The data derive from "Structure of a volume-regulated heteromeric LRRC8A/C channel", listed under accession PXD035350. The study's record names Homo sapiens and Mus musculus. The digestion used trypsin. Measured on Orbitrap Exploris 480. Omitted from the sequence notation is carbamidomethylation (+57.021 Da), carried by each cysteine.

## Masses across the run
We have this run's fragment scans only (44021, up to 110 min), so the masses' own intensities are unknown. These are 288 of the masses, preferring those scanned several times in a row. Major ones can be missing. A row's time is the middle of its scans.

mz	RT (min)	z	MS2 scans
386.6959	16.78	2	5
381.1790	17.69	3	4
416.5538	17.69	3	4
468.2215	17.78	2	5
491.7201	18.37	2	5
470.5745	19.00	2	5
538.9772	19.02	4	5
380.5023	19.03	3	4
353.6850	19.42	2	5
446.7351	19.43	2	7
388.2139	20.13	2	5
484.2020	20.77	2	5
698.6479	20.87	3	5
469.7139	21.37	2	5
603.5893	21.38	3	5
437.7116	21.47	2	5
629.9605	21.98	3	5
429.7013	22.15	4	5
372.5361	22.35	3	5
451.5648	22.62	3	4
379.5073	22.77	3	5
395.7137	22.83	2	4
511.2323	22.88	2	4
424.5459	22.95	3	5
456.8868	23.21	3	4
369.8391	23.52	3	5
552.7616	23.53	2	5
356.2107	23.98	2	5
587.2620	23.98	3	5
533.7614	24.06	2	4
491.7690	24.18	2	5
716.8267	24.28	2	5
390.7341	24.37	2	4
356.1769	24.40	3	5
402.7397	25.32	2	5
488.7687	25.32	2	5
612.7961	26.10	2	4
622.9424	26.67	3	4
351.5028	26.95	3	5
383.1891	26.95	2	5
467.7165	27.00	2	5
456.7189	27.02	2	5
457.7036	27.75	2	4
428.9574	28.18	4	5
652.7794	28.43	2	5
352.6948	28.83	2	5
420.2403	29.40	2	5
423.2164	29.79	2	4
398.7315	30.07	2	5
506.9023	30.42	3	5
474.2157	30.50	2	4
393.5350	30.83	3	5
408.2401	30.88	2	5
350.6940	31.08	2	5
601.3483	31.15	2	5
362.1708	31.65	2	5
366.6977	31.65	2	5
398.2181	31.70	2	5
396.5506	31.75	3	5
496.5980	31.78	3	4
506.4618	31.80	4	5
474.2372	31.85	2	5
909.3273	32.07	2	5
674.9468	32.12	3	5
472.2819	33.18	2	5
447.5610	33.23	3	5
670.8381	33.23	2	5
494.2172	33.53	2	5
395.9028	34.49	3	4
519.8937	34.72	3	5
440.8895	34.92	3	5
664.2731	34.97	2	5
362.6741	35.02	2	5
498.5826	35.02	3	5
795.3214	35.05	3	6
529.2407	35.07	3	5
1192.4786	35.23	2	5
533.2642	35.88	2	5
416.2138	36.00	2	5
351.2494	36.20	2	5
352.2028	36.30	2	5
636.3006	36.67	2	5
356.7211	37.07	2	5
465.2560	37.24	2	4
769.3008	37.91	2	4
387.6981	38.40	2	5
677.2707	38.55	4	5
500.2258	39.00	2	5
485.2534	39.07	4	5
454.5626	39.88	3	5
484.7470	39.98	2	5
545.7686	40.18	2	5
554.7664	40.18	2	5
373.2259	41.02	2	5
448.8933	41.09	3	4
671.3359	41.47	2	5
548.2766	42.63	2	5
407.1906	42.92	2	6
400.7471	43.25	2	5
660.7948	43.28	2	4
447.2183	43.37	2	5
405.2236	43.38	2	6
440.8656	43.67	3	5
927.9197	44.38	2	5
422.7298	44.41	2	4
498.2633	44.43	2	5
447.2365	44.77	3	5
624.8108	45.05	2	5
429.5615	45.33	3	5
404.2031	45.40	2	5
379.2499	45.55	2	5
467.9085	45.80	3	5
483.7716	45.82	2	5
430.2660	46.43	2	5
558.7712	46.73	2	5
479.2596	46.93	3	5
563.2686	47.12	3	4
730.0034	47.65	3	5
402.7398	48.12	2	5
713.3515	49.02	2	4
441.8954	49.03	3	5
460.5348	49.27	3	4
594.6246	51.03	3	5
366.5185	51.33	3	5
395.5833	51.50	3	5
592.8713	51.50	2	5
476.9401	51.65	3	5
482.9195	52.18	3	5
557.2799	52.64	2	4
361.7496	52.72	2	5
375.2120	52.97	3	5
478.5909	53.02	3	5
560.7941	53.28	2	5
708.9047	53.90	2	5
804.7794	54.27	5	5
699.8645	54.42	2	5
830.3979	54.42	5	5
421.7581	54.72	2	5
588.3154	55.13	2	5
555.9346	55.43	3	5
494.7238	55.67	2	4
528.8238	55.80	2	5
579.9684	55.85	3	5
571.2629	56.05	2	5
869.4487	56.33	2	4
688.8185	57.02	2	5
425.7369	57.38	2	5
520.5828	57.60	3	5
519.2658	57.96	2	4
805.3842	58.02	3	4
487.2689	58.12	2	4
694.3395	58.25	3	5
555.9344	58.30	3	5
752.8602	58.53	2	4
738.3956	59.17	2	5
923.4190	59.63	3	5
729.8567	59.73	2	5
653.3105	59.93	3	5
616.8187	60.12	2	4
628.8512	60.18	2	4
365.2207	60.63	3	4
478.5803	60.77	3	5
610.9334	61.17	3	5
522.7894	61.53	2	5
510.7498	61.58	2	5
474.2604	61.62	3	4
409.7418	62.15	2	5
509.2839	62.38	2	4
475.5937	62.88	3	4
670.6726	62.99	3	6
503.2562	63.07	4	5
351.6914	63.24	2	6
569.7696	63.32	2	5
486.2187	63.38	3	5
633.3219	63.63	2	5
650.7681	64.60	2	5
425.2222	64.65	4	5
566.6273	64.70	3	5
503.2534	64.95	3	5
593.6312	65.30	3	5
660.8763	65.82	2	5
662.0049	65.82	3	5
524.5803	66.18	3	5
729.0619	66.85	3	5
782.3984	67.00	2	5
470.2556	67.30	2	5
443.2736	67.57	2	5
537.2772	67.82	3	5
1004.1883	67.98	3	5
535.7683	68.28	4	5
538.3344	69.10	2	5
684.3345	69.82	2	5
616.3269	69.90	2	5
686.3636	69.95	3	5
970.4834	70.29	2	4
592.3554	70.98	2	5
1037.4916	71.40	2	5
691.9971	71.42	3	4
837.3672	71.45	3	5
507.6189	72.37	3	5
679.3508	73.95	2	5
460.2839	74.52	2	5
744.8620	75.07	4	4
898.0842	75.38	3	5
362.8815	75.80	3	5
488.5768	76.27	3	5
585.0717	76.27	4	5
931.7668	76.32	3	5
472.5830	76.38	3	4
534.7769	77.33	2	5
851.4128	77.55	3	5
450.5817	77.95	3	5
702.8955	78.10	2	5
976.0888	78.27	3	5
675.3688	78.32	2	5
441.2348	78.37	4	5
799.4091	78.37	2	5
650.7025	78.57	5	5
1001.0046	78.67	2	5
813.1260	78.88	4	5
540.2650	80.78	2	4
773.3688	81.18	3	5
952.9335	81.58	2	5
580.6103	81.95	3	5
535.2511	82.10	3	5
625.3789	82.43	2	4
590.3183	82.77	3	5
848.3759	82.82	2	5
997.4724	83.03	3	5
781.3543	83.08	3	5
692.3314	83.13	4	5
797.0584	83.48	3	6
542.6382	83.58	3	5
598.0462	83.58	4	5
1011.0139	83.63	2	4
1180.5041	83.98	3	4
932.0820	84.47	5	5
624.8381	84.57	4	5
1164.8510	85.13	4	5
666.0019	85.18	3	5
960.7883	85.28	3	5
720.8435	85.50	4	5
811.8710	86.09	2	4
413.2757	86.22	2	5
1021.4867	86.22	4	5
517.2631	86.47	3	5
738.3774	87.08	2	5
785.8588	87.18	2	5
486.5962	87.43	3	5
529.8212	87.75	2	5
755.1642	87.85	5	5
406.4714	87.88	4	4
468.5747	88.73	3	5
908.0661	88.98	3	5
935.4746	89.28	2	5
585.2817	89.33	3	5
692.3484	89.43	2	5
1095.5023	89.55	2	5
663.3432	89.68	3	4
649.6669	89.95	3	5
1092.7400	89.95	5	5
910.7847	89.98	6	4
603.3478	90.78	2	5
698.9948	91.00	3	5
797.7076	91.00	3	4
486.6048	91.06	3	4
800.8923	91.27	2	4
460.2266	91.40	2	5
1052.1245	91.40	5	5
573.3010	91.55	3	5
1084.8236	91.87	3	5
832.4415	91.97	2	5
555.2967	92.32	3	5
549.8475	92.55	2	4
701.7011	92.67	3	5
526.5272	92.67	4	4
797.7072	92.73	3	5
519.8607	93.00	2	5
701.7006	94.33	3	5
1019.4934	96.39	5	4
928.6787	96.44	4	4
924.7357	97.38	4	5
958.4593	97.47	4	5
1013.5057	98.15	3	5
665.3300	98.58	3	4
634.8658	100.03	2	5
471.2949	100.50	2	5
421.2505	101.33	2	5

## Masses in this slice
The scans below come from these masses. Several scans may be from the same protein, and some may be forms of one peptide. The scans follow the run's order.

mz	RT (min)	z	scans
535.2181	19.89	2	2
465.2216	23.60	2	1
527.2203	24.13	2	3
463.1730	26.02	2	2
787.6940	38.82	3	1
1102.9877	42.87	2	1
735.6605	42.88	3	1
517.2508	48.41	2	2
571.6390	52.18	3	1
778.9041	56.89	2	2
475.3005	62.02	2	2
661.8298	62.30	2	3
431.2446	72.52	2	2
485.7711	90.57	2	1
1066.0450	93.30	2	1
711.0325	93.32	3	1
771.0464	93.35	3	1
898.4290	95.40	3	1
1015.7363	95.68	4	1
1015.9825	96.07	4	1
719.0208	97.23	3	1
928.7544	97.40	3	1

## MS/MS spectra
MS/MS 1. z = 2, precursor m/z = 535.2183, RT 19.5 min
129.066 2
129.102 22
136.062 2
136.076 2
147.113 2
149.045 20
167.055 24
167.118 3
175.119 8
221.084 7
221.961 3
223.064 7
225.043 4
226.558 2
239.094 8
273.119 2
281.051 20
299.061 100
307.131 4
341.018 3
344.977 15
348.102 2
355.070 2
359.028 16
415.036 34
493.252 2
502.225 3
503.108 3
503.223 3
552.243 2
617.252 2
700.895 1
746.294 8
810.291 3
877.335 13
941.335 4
Annotation: y1 +R (175.119), y6 (810.291), y7 +M (941.335), y2-NH3 (273.119), y4-CH4SO (502.225), y5-CH4SO (617.252), y6-CH4SO (746.294), y7-CH4SO (877.335), parent-CH4SO++ (503.223)
Peptide call: KMEDEM[Oxidation]DR
Match probability: 85%
Source protein: Vacuolar protein sorting-associated protein 51 homolog (VPS51, Q9UID3)

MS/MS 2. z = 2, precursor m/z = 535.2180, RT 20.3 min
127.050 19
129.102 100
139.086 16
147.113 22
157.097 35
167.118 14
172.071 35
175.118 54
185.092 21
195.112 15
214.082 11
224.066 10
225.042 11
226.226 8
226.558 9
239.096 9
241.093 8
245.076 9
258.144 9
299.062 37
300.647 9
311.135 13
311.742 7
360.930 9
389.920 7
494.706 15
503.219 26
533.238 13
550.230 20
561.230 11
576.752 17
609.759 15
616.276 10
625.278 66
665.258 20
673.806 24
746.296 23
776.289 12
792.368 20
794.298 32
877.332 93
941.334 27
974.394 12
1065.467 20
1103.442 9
Annotation: y1 +R (175.118), y4 +EMD (550.230), y5 +D (665.258), y6 +E (794.298), y7 +M[Oxidation] (941.334), y6-H2O (776.289), y7-CH4SO (877.332), parent-CH4SO++ (503.219)
Peptide call: KM[Oxidation]EDEMDR
Match probability: 99%
Source protein: Vacuolar protein sorting-associated protein 51 homolog (VPS51, Q9UID3)

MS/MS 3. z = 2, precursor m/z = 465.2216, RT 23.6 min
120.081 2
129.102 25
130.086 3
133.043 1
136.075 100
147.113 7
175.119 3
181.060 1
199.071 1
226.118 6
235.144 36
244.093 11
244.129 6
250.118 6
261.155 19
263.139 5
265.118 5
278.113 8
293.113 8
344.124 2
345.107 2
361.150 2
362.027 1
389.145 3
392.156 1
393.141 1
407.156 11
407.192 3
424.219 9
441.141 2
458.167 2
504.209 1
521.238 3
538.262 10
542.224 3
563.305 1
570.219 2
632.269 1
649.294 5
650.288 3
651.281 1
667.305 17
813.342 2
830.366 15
Annotation: y1 +K (147.113), y2 +N (261.155), y3 +Y (424.219), y4 +N (538.262), y5 +E (667.305), y6 +Y (830.366), b2 +VY (263.139), y1-H2O (129.102), y1-NH3 (130.086), y2-NH3 (244.129), y3-NH3 (407.192), y4-NH3 (521.238), y5-H2O (649.294), y6-NH3 (813.342), b5-H2O (651.281), a2 (235.144), int EN (244.093), int NY-CO (250.118), int YE-CO (265.118), int NY (278.113), int YE (293.113), int YEN-H2O (389.145), int NYN (392.156), int YEN (407.156), int YENY (570.219), immonium Y (136.075)
Peptide call: VYENYNK
Match probability: 99%
Source protein: Vacuolar protein sorting-associated protein 51 homolog (VPS51, Q9UID3)

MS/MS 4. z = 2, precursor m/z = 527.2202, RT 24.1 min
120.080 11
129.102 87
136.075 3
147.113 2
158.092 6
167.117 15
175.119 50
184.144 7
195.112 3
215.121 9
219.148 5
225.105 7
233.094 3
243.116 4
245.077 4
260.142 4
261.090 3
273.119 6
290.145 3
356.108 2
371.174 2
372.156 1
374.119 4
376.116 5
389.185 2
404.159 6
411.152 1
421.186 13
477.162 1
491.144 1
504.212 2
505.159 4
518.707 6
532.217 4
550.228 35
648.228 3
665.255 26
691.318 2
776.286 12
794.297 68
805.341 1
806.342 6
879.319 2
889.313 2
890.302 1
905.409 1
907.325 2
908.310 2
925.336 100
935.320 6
Relative to scan 2, the neutral mass is about 16.00 Da lighter. Shared peaks include scan 2's y1, y4, y5 and y6. Shifted by that mass: that scan's y7 to 925.336.
Annotation: y1 +R (175.119), y2 +D (290.145), y3 +M (421.186), y4 +E (550.228), y5 +D (665.255), y6 +E (794.297), y7 +M (925.336), b2 +KM (260.142), b3 +E (389.185), b4 +D (504.212), b7 +EMD (879.319), y1-NH3 (158.092), y2-NH3 (273.119), y3-NH3 (404.159), y4-H2O (532.217), y5-NH3 (648.228), y6-H2O (776.286), y7-H2O (907.325), y7-NH3 (908.310), b2-NH3 (243.116), b3-H2O (371.174), b3-NH3 (372.156), parent-NH3++ (518.707), int ME-CO (233.094), int ED (245.077), int ME (261.090), int EDE-H2O (356.108), int EDE (374.119), int MED (376.116), int DEMD (491.144), int MEDE (505.159)
Peptide call: KMEDEMDR
Match probability: 99%
Source protein: Vacuolar protein sorting-associated protein 51 homolog (VPS51, Q9UID3)

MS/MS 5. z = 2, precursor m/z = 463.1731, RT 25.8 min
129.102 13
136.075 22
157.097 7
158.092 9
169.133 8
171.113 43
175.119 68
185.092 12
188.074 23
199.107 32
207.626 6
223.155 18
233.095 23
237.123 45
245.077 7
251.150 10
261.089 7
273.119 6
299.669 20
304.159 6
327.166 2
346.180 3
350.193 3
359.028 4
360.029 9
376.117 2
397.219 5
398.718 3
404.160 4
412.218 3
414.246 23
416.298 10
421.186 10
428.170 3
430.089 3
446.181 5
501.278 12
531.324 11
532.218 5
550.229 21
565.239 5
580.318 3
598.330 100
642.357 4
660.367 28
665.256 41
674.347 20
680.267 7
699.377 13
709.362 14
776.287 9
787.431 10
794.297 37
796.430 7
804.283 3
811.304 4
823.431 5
Compared with scan 4, the neutral mass is about 128.09 Da lighter. The peaks in common include that scan's y1, y3, y4, y5 and y6. Shifted by that mass: that scan's b3 to 261.089 (b2 here), b4 to 376.117 (b3 here).
Annotation: y1 +R (175.119), y3 +MD (421.186), y4 +E (550.229), y5 +D (665.256), y6 +E (794.297), b2 +ME (261.089), b3 +D (376.117), y1-NH3 (158.092), y2-NH3 (273.119), y3-NH3 (404.160), y4-H2O (532.218), y6-H2O (776.287), a2 (233.095)
Peptide call: MEDEMDR
Match probability: 99%
Source protein: Vacuolar protein sorting-associated protein 51 homolog (VPS51, Q9UID3)
Apparently also in the isolation window: TYEDLKR/2 at m/z 462.74, with y3 (416.298), y4 (531.324), y5 (660.367), y6 (823.431)

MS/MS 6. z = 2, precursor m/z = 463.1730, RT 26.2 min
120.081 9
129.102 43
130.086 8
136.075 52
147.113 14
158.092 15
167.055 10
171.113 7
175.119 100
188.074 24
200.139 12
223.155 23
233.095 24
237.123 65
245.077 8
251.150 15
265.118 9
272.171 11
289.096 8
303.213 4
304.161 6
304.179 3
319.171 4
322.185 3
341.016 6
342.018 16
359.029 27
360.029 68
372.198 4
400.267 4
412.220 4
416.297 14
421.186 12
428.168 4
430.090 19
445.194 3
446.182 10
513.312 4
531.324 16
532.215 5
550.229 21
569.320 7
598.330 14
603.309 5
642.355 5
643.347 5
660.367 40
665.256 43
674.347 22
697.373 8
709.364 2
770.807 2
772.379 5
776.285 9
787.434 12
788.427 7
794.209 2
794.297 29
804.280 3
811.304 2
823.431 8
The same precursor as scan 5 and at about the same time. Shared peaks include that scan's y1, y3, y4, y5 and y6.
Annotation: y1 +R (175.119), y3 +MD (421.186), y4 +E (550.229), y5 +D (665.256), y6 +E (794.297), y1-NH3 (158.092), y4-H2O (532.215), y6-H2O (776.285), a2 (233.095)
Peptide call: MEDEMDR
Match probability: 98%
Source protein: Vacuolar protein sorting-associated protein 51 homolog (VPS51, Q9UID3)
Apparently also in the isolation window: TYEDLKR/2 at m/z 462.74, with b2 (265.118), y2 (303.213), y3 (416.297), y4 (531.324), y5 (660.367), y6 (823.431)

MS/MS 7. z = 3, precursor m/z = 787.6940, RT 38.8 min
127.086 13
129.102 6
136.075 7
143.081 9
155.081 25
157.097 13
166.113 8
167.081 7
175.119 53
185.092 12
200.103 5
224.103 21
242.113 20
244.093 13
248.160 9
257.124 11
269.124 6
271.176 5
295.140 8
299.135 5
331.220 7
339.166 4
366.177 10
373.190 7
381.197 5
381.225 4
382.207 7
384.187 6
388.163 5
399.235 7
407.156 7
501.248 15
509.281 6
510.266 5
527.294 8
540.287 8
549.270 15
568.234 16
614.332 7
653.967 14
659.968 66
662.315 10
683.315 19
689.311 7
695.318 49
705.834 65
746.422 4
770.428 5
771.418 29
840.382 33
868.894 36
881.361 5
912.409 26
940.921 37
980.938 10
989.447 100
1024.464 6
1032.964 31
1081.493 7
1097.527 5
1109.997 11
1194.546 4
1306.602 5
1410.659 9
Annotation: y1 +R (175.119), y2 +R (331.220), y2++ (166.113), y10 (1097.527), y10++ (549.270), y12++ +PE (662.315), y13 +S (1410.659), y13++ (705.834), y16++ +PGD (840.382), y17++ +G (868.894), y18++ +S (912.409), y19++ +G (940.921), y20++ +P (989.447), y21++ +S (1032.964), y22++ +P (1081.493), y23++ +G (1109.997), b2 +AA (143.081), b3 +G (200.103), b5 +PS (384.187), y4-NH3 (540.287), y12-NH3 (1306.602), y20-NH3++ (980.938), b5-H2O (366.177), int GP-CO (127.086), int GP (155.081), int PS-CO (157.097), int PS-H2O (167.081), int PS (185.092), int GPS-H2O (224.103), int GPS (242.113), int PGSG (299.135), int GPSP (339.166)
Peptide call: AAGPSPGSGPGDSPEGPEGEAPERR
Match probability: 99%
Source protein: Vacuolar protein sorting-associated protein 51 homolog (VPS51, Q9UID3)

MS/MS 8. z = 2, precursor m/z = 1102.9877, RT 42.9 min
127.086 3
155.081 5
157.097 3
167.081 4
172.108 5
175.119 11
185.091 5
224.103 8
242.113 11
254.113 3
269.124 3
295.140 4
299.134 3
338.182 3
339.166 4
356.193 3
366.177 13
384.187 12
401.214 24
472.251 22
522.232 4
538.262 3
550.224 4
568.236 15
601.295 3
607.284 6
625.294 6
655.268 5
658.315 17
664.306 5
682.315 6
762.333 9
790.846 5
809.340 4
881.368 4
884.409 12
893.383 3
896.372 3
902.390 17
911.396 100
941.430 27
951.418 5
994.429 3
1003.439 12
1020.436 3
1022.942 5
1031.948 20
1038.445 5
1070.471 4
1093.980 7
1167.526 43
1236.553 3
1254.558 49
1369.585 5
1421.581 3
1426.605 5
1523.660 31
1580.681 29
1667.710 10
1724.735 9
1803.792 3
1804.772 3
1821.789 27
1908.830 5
Relative to scan 7, the neutral mass is about 156.10 Da lighter. Recurring here: that scan's b5 and y1. Shifted by that mass, divided by the ion's charge: that scan's y10 to 941.430 (y9 here), y13 to 1254.558 (y12 here), y16++ to 762.333 (y15++ here), y17++ to 790.846 (y16++ here), y20++ to 911.396 (y19++ here).
Annotation: y1 +R (175.119), y3 +PE (401.214), y4 +A (472.251), y5 +E (601.295), y6 +G (658.315), y8 +PE (884.409), y9 +G (941.430), y10 +E (1070.471), y11 +P (1167.526), y12 +S (1254.558), y13 +D (1369.585), y14 +G (1426.605), y15 +P (1523.660), y15++ (762.333), y16 +G (1580.681), y16++ (790.846), y17 +S (1667.710), y18 +G (1724.735), y19 +P (1821.789), y19++ (911.396), y20 +S (1908.830), y21++ +P (1003.439), y22++ +G (1031.948), b5 (384.187), b7 +PG (538.262), b8 +S (625.294), b9 +G (682.315), b12 +PGD (951.418), b13 +S (1038.445), b21 (1804.772), y12-H2O (1236.553), y19-H2O (1803.792), y19-H2O++ (902.390), y21-H2O++ (994.429), y22-H2O++ (1022.942), b5-H2O (366.177), b8-H2O (607.284), b9-H2O (664.306), b13-H2O (1020.436), a3 (172.108), a5 (356.193), parent-H2O++ (1093.980), int GP-CO (127.086), int GP (155.081), int PS-CO (157.097), int PS-H2O (167.081), int PS (185.091), int GPS-H2O (224.103), int GPS (242.113), int PGSG (299.134), int GPSP (339.166)
Peptide call: AAGPSPGSGPGDSPEGPEGEAPER
Match probability: 99%
Source protein: Vacuolar protein sorting-associated protein 51 homolog (VPS51, Q9UID3)

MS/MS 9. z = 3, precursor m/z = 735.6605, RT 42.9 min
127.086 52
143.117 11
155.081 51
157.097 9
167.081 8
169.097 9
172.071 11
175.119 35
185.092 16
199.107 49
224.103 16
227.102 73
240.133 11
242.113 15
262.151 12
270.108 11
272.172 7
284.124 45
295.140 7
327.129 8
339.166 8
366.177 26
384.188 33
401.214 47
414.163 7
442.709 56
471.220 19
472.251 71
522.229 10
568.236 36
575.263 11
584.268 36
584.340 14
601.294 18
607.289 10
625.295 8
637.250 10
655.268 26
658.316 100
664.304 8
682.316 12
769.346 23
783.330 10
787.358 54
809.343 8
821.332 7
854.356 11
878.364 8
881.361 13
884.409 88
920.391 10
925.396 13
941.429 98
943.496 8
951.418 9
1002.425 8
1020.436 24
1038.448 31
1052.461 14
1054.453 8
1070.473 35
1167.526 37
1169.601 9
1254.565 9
Same neutral mass as scan 8, at another charge and at about the same time. The peaks in common include scan 8's y4, y5, y6, y8, y9, y10, y11 and y12.
Annotation: y1 +R (175.119), y3 +PE (401.214), y4 +A (472.251), y5 +E (601.294), y6 +G (658.316), y7 +E (787.358), y8 +P (884.409), y8++ (442.709), y9 +G (941.429), y9++ (471.220), y10 +E (1070.473), y11 +P (1167.526), y11++ (584.268), y12 +S (1254.565), b5 (384.188), b8 +PGS (625.295), b9 +G (682.316), b12 +PGD (951.418), b13 +S (1038.448), y7-H2O (769.346), y10-H2O (1052.461), y11-H2O++ (575.263), y18-NH3++ (854.356), b5-H2O (366.177), b8-H2O (607.289), b9-H2O (664.304), b13-H2O (1020.436), int GP-CO (127.086), int GP (155.081), int PS-CO (157.097), int PS-H2O (167.081), int AP (169.097), int PS (185.092), int PE-CO (199.107), int GPS-H2O (224.103), int PE (227.102), int GPS (242.113), int PGD (270.108), int PEG (284.124), int GPGD (327.129), int GPSP (339.166)
Peptide call: AAGPSPGSGPGDSPEGPEGEAPER
Match probability: 99%
Source protein: Vacuolar protein sorting-associated protein 51 homolog (VPS51, Q9UID3)

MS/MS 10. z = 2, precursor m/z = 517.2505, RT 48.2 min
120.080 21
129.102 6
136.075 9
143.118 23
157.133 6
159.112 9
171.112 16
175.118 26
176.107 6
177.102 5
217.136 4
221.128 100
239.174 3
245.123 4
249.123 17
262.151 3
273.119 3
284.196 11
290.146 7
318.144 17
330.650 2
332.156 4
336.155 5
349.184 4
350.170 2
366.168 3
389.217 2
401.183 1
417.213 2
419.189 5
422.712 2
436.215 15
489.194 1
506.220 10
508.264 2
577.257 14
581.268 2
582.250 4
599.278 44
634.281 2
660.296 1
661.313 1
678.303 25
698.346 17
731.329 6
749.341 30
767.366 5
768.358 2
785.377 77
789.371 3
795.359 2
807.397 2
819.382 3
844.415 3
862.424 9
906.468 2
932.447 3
Annotation: y1 +R (175.118), y2 +S (262.151), y3 +S (349.184), y4 +S (436.215), y5 +Y (599.278), y6 +V (698.346), y7 +S (785.377), y8 +F (932.447), b2 +TF (249.123), b3 +S (336.155), y2-NH3 (245.123), y3-NH3 (332.156), y4-NH3 (419.189), y5-H2O (581.268), y5-NH3 (582.250), y7-H2O (767.366), y7-NH3 (768.358), b3-H2O (318.144), b4-H2O (417.213), a2 (221.128), int SVY (350.170), immonium F (120.080), immonium Y (136.075)
Peptide call: TFSVYSSSR
Match probability: 99%
Source protein: Vacuolar protein sorting-associated protein 51 homolog (VPS51, Q9UID3)
Apparently also in the isolation window: GLLATASEDR/2 at m/z 516.77, with b2 (171.112), b3 (284.196), y2 (290.146), y4 (506.220), y5 (577.257), y6 (678.303), y7 (749.341), y8 (862.424)

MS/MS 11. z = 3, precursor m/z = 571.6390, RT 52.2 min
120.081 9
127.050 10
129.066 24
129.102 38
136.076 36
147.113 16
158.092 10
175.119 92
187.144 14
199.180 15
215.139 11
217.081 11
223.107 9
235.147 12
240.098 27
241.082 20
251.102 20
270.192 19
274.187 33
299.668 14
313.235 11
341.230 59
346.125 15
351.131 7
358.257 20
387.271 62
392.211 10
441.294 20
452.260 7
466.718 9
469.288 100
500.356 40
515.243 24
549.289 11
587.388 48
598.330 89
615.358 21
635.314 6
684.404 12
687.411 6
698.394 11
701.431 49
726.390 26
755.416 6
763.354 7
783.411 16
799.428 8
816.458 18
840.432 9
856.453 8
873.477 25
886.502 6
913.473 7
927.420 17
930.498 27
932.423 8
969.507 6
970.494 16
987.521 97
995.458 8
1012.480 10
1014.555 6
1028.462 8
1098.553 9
Annotation: y1 +R (175.119), y2 +V (274.187), y3 +L (387.271), y4 +L (500.356), y5 +S (587.388), y6 +N (701.431), y7 +D (816.458), y8 +G (873.477), y9 +G (930.498), y10 +G (987.521), b2 +RL (270.192), b3 +A (341.230), b4 +Q (469.288), b4++ (235.147), b5 +E (598.330), b5++ (299.668), b6 +Q (726.390), b7 +G (783.411), b7++ (392.211), b8 +G (840.432), b10 +GD (1012.480), y1-NH3 (158.092), y6-NH3 (684.404), y7-NH3 (799.428), y8-NH3 (856.453), y9-NH3 (913.473), y10-H2O (969.507), y10-NH3 (970.494), y11-NH3 (1098.553), y11-H2O++ (549.289), b4-NH3 (452.260), b10-NH3 (995.458), a3 (313.235), a4 (441.294), a6 (698.394), a7 (755.416)
Peptide call: RLAQEQGGGDNSLLVR
Match probability: 99%
Source protein: Vacuolar protein sorting-associated protein 51 homolog (VPS51, Q9UID3)

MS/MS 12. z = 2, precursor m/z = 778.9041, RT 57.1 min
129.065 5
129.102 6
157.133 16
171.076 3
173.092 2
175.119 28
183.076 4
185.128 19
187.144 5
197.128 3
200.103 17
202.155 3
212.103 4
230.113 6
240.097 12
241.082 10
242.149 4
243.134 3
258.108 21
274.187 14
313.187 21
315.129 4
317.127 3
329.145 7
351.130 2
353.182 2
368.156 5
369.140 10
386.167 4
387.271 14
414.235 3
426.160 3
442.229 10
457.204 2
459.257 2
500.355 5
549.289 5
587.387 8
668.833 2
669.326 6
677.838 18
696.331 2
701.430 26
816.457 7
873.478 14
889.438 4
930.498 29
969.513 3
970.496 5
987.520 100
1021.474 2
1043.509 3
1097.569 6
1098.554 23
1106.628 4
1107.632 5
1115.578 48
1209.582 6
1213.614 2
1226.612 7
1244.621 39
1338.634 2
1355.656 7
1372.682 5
Compared with scan 11, this peptide measures about 156.10 Da lighter. The peaks in common include scan 11's y3, y4, y5, y6, y7, y8, y9 and y10. Shifted by that mass: that scan's b3 to 185.128 (b2 here), b4 to 313.187 (b3 here), b5 to 442.229 (b4 here).
Annotation: y1 +R (175.119), y2 +V (274.187), y3 +L (387.271), y4 +L (500.355), y5 +S (587.387), y6 +N (701.430), y7 +D (816.457), y8 +G (873.478), y9 +G (930.498), y10 +G (987.520), y11 +Q (1115.578), y12 +E (1244.621), y13 +Q (1372.682), b2 +LA (185.128), b3 +Q (313.187), b4 +E (442.229), y10-H2O (969.513), y10-NH3 (970.496), y11-H2O (1097.569), y11-NH3 (1098.554), y11-H2O++ (549.289), y12-H2O (1226.612), y13-NH3 (1355.656), y13-H2O++ (677.838), a2 (157.133), a4 (414.235), int AQ (200.103), int QE-CO (230.113), int QE-H2O (240.097), int QE (258.108), int EQG (315.129), int AQE (329.145), int QEQ-H2O (368.156), int QEQ (386.167), int AQEQ (457.204)
Peptide call: LAQEQGGGDNSLLVR
Match probability: 99%
Source protein: Vacuolar protein sorting-associated protein 51 homolog (VPS51, Q9UID3)

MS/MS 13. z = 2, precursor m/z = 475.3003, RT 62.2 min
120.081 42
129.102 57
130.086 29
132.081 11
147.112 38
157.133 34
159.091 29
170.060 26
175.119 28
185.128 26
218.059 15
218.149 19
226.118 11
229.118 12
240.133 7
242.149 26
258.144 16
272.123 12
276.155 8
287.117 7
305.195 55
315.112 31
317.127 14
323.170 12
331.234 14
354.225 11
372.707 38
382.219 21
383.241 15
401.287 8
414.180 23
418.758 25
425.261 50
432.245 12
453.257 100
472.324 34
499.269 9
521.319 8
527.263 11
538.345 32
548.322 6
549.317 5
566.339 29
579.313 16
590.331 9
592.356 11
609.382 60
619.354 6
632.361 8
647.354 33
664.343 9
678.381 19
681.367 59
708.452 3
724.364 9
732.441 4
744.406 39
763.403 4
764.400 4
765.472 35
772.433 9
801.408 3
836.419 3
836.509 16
Annotation: y1 +R (175.119), y3 +LL (401.287), y4 +A (472.324), y5 +H (609.382), y5++ (305.195), y6 +V (708.452), y7 +G (765.472), y7++ (383.241), y8 +A (836.509), y8++ (418.758), b2 +LA (185.128), b3 +G (242.149), b6 +VHA (549.317), y5-NH3 (592.356), a2 (157.133), a6 (521.319)
Peptide call: LAGVHALLR
Match probability: 99%
Source protein: Vacuolar protein sorting-associated protein 51 homolog (VPS51, Q9UID3)
Apparently also in the isolation window: RPGAALDPGCVLAK/3 at m/z 475.59, with y1 (147.112), y2 (218.149), y3 (331.234), b4 (382.219), b5 (453.257), b6 (566.339), y5 (590.331), y6 (647.354), b7 (681.367), y7 (744.406)

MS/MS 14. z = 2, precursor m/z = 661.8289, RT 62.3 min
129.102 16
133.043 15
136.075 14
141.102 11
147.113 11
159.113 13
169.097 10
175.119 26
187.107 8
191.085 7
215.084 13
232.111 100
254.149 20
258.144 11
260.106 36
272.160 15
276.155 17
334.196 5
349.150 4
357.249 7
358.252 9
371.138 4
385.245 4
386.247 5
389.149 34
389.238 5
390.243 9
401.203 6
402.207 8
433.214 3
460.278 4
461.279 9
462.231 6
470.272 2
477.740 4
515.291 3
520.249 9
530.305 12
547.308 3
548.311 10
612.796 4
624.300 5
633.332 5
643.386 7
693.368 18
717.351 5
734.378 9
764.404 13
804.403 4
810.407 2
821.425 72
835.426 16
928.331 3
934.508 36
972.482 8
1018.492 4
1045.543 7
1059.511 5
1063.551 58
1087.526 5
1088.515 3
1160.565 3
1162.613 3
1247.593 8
Annotation: y1 +R (175.119), y5 (530.305), y6 +Y (693.368), y7 +A (764.404), y8 +G (821.425), y9 +L (934.508), y10 +E (1063.551), y11 +V (1162.613), b2 +CV (260.106), b3 +E (389.149), y8-NH3 (804.403), y10-H2O (1045.543), b3-H2O (371.138), a1 (133.043), a2 (232.111), int YGQ (349.150), immonium Y (136.075)
Peptide call: CVELGAYGQAVR
Match probability: 99%
Source protein: Vacuolar protein sorting-associated protein 51 homolog (VPS51, Q9UID3)

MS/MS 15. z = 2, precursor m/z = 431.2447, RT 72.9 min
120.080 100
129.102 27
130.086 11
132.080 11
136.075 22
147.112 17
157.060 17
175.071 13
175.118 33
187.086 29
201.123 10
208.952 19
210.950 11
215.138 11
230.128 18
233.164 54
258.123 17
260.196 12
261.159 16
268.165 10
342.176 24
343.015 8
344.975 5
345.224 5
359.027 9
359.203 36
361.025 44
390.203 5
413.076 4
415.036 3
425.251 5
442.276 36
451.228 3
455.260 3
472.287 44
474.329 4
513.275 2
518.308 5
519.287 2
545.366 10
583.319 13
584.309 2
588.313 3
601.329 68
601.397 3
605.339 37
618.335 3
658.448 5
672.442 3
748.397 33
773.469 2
Annotation: y1 +R (175.118), y3 +PS (359.203), y4 +L (472.287), y5 +E (601.329), y6 +F (748.397), b2 +LF (261.159), b3 +E (390.203), y3-NH3 (342.176), y4-NH3 (455.260), y5-H2O (583.319), a2 (233.164), immonium F (120.080)
Peptide call: LFELPSR
Match probability: 99%
Source protein: Vacuolar protein sorting-associated protein 51 homolog (VPS51, Q9UID3)

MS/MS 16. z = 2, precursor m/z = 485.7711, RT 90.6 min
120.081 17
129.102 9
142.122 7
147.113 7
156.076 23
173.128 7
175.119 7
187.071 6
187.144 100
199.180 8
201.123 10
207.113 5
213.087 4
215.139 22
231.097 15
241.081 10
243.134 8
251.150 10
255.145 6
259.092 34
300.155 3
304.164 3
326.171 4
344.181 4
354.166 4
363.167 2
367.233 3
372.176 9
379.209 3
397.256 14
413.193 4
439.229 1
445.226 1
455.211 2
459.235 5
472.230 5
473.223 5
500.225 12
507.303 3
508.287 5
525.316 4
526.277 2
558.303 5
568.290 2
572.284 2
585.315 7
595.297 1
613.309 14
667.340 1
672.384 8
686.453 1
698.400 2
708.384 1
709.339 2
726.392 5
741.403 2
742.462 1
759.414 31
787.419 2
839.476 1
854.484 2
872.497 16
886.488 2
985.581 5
Annotation: y1 +H (156.076), y2 +V (255.145), y4 +GF (459.235), y5 +V (558.303), b2 +EG (187.071), b3 +L (300.155), immonium F (120.081)
Peptide call: EGLIVGFVH
Match probability: 80%
Source protein: Vacuolar protein sorting-associated protein 51 homolog (VPS51, Q9UID3), if the peptide is right

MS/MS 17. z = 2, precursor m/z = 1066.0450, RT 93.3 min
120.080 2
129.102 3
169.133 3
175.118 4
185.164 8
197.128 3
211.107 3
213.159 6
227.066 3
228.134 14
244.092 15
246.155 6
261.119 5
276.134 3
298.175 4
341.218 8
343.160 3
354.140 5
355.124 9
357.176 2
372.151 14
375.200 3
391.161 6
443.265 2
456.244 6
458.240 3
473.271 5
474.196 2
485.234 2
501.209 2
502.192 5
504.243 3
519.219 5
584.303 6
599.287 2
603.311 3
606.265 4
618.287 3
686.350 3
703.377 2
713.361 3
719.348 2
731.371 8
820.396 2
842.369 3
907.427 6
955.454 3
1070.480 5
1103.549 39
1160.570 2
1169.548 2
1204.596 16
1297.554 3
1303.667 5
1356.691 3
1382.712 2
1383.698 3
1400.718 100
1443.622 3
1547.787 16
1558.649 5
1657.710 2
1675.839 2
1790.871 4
Annotation: y1 +R (175.118), y2 +A (246.155), y3 +E (375.200), y5 +CA (606.265), y6 +L (719.348), y7 +T (820.396), y8 +S (907.427), y10 +PV (1103.549), y11 +T (1204.596), y12 +V (1303.667), y13 +P (1400.718), y14 +F (1547.787), y15 +Q (1675.839), y16 +D (1790.871), b2 +LV (213.159), b3 +Q (341.218), b4 +D (456.244), b5 +Q (584.303), b6 +F (731.371), y13-H2O (1382.712), y13-NH3 (1383.698), b6-H2O (713.361), a2 (185.164), a6 (703.377), int PV-CO (169.133), int PV (197.128), int VQ (228.134), int QD (244.092), int QF (276.134), int PVT (298.175), int VQD (343.160), int QDQ (372.151), int DQF (391.161), int QDQF (519.219), immonium F (120.080)
Peptide call: LVQDQFPVTPVSTLCAEAR
Match probability: 99%
Source protein: Vacuolar protein sorting-associated protein 51 homolog (VPS51, Q9UID3)

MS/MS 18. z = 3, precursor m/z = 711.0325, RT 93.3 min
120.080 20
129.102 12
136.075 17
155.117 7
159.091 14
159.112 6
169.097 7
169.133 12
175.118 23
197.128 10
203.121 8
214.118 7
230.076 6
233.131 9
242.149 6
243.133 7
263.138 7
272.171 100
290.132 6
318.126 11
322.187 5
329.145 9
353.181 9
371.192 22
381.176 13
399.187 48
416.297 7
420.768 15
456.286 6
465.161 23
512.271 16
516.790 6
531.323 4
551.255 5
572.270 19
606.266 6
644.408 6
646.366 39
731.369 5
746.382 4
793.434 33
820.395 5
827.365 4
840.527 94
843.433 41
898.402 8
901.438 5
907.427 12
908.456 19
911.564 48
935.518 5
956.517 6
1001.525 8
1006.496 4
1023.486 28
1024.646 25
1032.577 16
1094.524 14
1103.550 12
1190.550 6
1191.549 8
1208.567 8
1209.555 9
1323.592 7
The same neutral mass as scan 17, in a different charge state and at about the same time. Recurring here: scan 17's b6, y1, y5, y7, y8 and y10.
Annotation: y1 +R (175.118), y5 (606.266), y7 +TL (820.395), y8 +S (907.427), y9 +V (1006.496), y10 +P (1103.550), b6 (731.369), immonium F (120.080)
Peptide call: LVQDQFPVTPVSTLCAEAR
Match probability: 90%
Source protein: Vacuolar protein sorting-associated protein 51 homolog (VPS51, Q9UID3)

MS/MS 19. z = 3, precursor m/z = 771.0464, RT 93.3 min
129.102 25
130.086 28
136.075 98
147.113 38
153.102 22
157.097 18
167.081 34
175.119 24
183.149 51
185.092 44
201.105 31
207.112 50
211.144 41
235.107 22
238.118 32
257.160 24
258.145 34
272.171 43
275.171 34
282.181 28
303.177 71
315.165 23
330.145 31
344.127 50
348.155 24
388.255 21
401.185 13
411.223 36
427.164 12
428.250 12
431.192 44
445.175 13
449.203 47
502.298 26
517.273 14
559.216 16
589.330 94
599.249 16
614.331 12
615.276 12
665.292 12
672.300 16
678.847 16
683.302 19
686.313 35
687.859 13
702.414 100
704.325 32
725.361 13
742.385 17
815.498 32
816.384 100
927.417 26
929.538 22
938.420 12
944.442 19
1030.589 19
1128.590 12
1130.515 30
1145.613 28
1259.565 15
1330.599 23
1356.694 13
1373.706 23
Annotation: y1 +K (147.113), y2 +Q (275.171), y3 +I (388.255), y4 +N (502.298), y5 +S (589.330), y6 +L (702.414), y7 +L (815.498), y8 +N (929.538), y9 +T (1030.589), y10 +D (1145.613), y12 +PM (1373.706), b2 +YA (235.107), b6 (683.302), b9 +PSA (938.420), y1-H2O (129.102), y1-NH3 (130.086), y2-H2O (257.160), y2-NH3 (258.145), y10-NH3 (1128.590), y12-NH3++ (678.847), b4-H2O (401.185), b6-H2O (665.292), a2 (207.112), int LSN (315.165), int PSY-H2O (330.145), int PMD (344.127), int PSY (348.155), int NLLS (428.250), int PMDT (445.175), int PSYT (449.203), int PMDTN (559.216), int PSAPMD (599.249), int PMDTNL (672.300), immonium Y (136.075)
Peptide call: YAPSYTPSAPMDTNLLSNIQK
Match probability: 99%
Source protein: Vacuolar protein sorting-associated protein 51 homolog (VPS51, Q9UID3)

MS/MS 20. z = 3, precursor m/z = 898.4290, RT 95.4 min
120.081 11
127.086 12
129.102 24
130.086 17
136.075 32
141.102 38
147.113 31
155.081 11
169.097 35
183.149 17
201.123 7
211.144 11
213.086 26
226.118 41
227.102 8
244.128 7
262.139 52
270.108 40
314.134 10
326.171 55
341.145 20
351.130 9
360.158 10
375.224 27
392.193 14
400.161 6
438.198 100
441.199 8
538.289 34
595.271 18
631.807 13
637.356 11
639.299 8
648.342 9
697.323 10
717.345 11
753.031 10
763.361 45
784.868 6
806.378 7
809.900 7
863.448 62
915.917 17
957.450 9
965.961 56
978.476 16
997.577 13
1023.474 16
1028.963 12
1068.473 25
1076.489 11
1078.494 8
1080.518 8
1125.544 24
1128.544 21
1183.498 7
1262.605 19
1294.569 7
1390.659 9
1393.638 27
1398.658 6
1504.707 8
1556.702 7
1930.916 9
Annotation: y1 +K (147.113), y2 +D (262.139), y3 +L (375.224), y4 +Y (538.289), y5 +V (637.356), y7 +PE (863.448), y8 +D (978.476), y9 +F (1125.544), y10 +H (1262.605), y10++ (631.807), y12 +GA (1390.659), y13 +N (1504.707), y17 (1930.916), y17++ (965.961), y18++ +D (1023.474), y20++ +PL (1128.544), b2 +PA (169.097), b3 +G (226.118), b5 +PD (438.198), b8 +PLD (763.361), b11 +PTD (1076.489), b16++ (784.868), b18++ +FD (915.917), b20++ +PE (1028.963), b21++ +V (1078.494), y1-H2O (129.102), y1-NH3 (130.086), y2-H2O (244.128), y17-NH3++ (957.450), a2 (141.102), int GP-CO (127.086), int GP (155.081), int PL-CO (183.149), int PL (211.144), int PD (213.086), int PE (227.102), int GPD (270.108), int DPT (314.134), int DPL (326.171), int AGPD (341.145), int HFD (400.161), int DPLD (441.199), int PLDPTD (639.299), int PEVYLD (717.345), immonium F (120.081), immonium Y (136.075)
Peptide call: PAGPDPLDPTDLNGAHFDPEVYLDK
Match probability: 99%
Source protein: Vacuolar protein sorting-associated protein 51 homolog (VPS51, Q9UID3)

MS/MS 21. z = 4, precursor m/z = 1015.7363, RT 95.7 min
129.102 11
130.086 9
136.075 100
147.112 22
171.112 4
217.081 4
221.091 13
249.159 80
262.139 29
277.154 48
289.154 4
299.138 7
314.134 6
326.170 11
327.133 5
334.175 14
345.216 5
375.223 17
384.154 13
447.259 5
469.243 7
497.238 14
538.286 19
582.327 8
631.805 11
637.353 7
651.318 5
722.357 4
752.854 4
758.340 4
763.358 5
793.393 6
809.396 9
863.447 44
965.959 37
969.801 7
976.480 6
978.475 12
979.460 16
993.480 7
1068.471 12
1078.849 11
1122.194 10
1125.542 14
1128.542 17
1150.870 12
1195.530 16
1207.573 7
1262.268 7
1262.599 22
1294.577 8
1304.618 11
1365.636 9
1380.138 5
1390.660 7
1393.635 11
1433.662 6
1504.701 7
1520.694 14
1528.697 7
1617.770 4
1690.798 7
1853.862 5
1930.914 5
Relative to scan 20, the neutral mass is about 1366.65 Da heavier. The peaks in common include scan 20's y9, y10, y10++, y12, y13, y17, y17++ and y20++.
Annotation: y1 +K (147.112), y2 +D (262.139), y3 +L (375.223), y4 +Y (538.286), y5 +V (637.353), y7 +PE (863.447), y8 +D (978.475), y9 +F (1125.542), y10 +H (1262.599), y10++ (631.805), y12 +GA (1390.660), y13 +N (1504.701), y13++ (752.854), y14++ +L (809.396), y17 +PTD (1930.914), y17++ (965.959), y20++ +PLD (1128.542), y31+++ (1078.849), y33+++ +SE (1150.870), y35+++ +GL (1207.573), b2 +LY (277.154), b4 +YG (497.238), y1-H2O (129.102), y1-NH3 (130.086), a2 (249.159), a4 (469.243), int GL (171.112), int SE (217.081), int YG (221.091), int YY-CO (299.138), int DPT (314.134), int DPL (326.170), int YY (327.133), int YGL (334.175), int YYG (384.154), immonium Y (136.075)
Peptide call: LYYGLSEGEAAGRPAGPDPLDPTDLNGAHFDPEVYLDK
Match probability: 99%
Source protein: Vacuolar protein sorting-associated protein 51 homolog (VPS51, Q9UID3)

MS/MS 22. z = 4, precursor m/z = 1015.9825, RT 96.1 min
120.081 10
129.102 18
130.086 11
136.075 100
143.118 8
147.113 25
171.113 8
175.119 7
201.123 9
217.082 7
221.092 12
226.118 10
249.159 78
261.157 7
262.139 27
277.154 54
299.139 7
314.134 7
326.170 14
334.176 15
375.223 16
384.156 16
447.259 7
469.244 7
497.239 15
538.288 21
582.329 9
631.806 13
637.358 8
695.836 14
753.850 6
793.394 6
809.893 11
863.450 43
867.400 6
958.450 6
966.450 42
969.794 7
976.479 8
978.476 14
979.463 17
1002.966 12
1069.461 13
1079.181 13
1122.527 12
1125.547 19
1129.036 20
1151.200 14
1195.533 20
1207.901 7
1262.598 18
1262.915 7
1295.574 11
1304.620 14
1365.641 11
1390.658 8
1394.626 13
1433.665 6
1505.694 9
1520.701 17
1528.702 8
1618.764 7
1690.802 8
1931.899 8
Against scan 21, this peptide measures about 0.98 Da heavier. The peaks in common include that scan's y4, y5, y7, y8, y9, y10, y10++ and y12. Moved by the same mass, divided by the ion's charge: scan 21's y13 to 1505.694, y14++ to 809.893, y17 to 1931.899, y17++ to 966.450, y20++ to 1129.036.
Annotation: y1 +K (147.113), y2 +D (262.139), y3 +L (375.223), y4 +Y (538.288), y5 +V (637.358), y7 +PE (863.450), y8 +D (978.476), y9 +F (1125.547), y10 +H (1262.598), y10++ (631.806), y12 +GA (1390.658), y12++ (695.836), y13 +N[Deamidated] (1505.694), y14 +L (1618.764), y14++ (809.893), y15++ +D (867.400), y17 +PT (1931.899), y17++ (966.450), y20++ +PLD (1129.036), y27+++ (969.794), y31+++ (1079.181), y33+++ +SE (1151.200), y35+++ +GL (1207.901), b2 +LY (277.154), b4 +YG (497.239), b29+++ (979.463), y1-H2O (129.102), y1-NH3 (130.086), a2 (249.159), a4 (469.244), int GL-CO (143.118), int GL (171.113), int LS (201.123), int SE (217.082), int YG (221.092), int PAG (226.118), int DPT (314.134), int DPL (326.170), int YGL (334.176), int YYG (384.156), immonium F (120.081), immonium Y (136.075)
Peptide call: LYYGLSEGEAAGRPAGPDPLDPTDLN[Deamidated]GAHFDPEVYLDK
Match probability: 99%
Source protein: Vacuolar protein sorting-associated protein 51 homolog (VPS51, Q9UID3)

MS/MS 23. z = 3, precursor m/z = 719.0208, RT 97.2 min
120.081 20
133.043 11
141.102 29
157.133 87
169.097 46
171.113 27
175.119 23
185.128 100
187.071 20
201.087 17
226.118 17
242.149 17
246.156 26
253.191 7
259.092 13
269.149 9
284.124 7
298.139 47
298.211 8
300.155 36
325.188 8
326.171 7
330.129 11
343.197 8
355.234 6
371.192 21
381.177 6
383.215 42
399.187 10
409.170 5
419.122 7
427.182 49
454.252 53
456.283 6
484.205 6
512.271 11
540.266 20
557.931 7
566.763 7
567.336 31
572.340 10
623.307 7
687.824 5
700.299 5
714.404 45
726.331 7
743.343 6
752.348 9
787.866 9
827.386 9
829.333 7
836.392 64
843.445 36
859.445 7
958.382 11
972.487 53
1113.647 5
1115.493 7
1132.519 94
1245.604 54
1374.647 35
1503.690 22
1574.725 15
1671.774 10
Annotation: y1 +R (175.119), y2 +A (246.156), y3 +H (383.215), y4 +A (454.252), y5 +L (567.336), y6 +F (714.404), y7 +E (843.445), y8 +E (972.487), y9 +C (1132.519), y9++ (566.763), y10 +L (1245.604), y10++ (623.307), y11 +E (1374.647), y11++ (687.824), y12 +E (1503.690), y12++ (752.348), y13 +A (1574.725), y13++ (787.866), y14 +P (1671.774), y14++ (836.392), b2 +LA (185.128), b3 +L (298.211), b4 +G (355.234), y9-NH3 (1115.493), y12-H2O++ (743.343), y14-H2O++ (827.386), a2 (157.133), int PA-CO (141.102), int PA (169.097), int LG (171.113), int GE (187.071), int AE (201.087), int ALG (242.149), int EE (259.092), int GEP (284.124), int EPA (298.139), int LGE (300.155), int AEE (330.129), int ALGE (371.192), int CEE (419.122), int EPAE (427.182), int PAEEL (540.266), int PAEELC (700.299), immonium F (120.081), immonium C(cam) (133.043)
Peptide call: LALGEPAEELCEEFLAHAR
Match probability: 99%
Source protein: Vacuolar protein sorting-associated protein 51 homolog (VPS51, Q9UID3)

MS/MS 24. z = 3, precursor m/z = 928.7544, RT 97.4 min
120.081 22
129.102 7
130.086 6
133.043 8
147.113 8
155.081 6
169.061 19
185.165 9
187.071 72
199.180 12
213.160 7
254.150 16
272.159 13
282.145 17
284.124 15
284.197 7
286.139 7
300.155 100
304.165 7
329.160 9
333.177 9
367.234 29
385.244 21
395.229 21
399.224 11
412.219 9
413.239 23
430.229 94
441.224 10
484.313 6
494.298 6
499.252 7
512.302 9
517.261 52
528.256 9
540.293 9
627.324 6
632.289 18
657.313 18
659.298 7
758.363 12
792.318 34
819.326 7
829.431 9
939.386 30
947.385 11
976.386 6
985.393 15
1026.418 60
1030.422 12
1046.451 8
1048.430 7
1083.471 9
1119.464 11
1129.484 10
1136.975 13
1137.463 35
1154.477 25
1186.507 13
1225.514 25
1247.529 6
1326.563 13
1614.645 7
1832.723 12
Annotation: y1 +K (147.113), y3 +GE (333.177), y4 +P (430.229), y5 +S (517.261), y6 +D (632.289), y7 +C (792.318), y8 +F (939.386), y9 +S (1026.418), y10 +Q (1154.477), y11 +A (1225.514), y12 +T (1326.563), y14 +CQ (1614.645), y16 +SM (1832.723), y17++ +H (985.393), y20++ +GFV (1136.975), y21++ +V (1186.507), b2 +EG (187.071), b3 +L (300.155), b4 +I (413.239), b5 +V (512.302), y1-H2O (129.102), y1-NH3 (130.086), y4-H2O (412.219), y5-H2O (499.252), y17-H2O++ (976.386), b2-H2O (169.061), b3-H2O (282.145), b4-H2O (395.229), b5-H2O (494.298), a3 (272.159), a4 (385.244), a5 (484.313), int PG (155.081), int IV-CO (185.165), int IV (213.160), int PGE (284.124), int GLI (284.197), int VGF (304.165), int GFVH (441.224), immonium F (120.081), immonium C(cam) (133.043)
Peptide call: EGLIVGFVHSMCQTAQSFCDSPGEK
Match probability: 99%
Source protein: Vacuolar protein sorting-associated protein 51 homolog (VPS51, Q9UID3)

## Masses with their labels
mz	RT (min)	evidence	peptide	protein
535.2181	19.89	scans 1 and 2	KM[Oxidation]EDEMDR	VPS51
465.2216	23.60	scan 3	VYENYNK	VPS51
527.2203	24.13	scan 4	KMEDEMDR	VPS51
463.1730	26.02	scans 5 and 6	MEDEMDR	VPS51
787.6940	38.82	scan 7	AAGPSPGSGPGDSPEGPEGEAPERR	VPS51
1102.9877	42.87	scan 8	AAGPSPGSGPGDSPEGPEGEAPER	VPS51
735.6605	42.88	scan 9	AAGPSPGSGPGDSPEGPEGEAPER	VPS51
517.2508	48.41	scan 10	TFSVYSSSR	VPS51
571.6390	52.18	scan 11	RLAQEQGGGDNSLLVR	VPS51
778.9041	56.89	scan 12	LAQEQGGGDNSLLVR	VPS51
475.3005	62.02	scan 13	LAGVHALLR	VPS51
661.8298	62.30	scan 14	CVELGAYGQAVR	VPS51
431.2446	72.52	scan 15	LFELPSR	VPS51
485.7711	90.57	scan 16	EGLIVGFVH (uncertain)	VPS51, if the peptide is right
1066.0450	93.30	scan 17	LVQDQFPVTPVSTLCAEAR	VPS51
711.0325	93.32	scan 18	LVQDQFPVTPVSTLCAEAR	VPS51
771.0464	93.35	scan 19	YAPSYTPSAPMDTNLLSNIQK	VPS51
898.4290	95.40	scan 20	PAGPDPLDPTDLNGAHFDPEVYLDK	VPS51
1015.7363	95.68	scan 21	LYYGLSEGEAAGRPAGPDPLDPTDLNGAHFDPEVYLDK	VPS51
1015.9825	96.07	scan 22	LYYGLSEGEAAGRPAGPDPLDPTDLN[Deamidated]GAHFDPEVYLDK	VPS51
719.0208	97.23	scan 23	LALGEPAEELCEEFLAHAR	VPS51
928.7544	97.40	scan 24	EGLIVGFVHSMCQTAQSFCDSPGEK	VPS51

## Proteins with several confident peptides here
- Scans 1, 2, 3, 4, 5, 6, 7, 8, 9, 10, 11, 12, 13, 14, 15, 17, 18, 19, 20, 21, 22, 23 and 24: 17 peptides of Vacuolar protein sorting-associated protein 51 homolog (VPS51, Q9UID3). These scans cover residues 6-30, 39-76, 108-114, 131-138, 167-175, 180-186, 190-201, 259-277, 355-370, 491-515, 551-569, 647-655 and 660-680 of its 782 residues. Scan 16 may belong here too.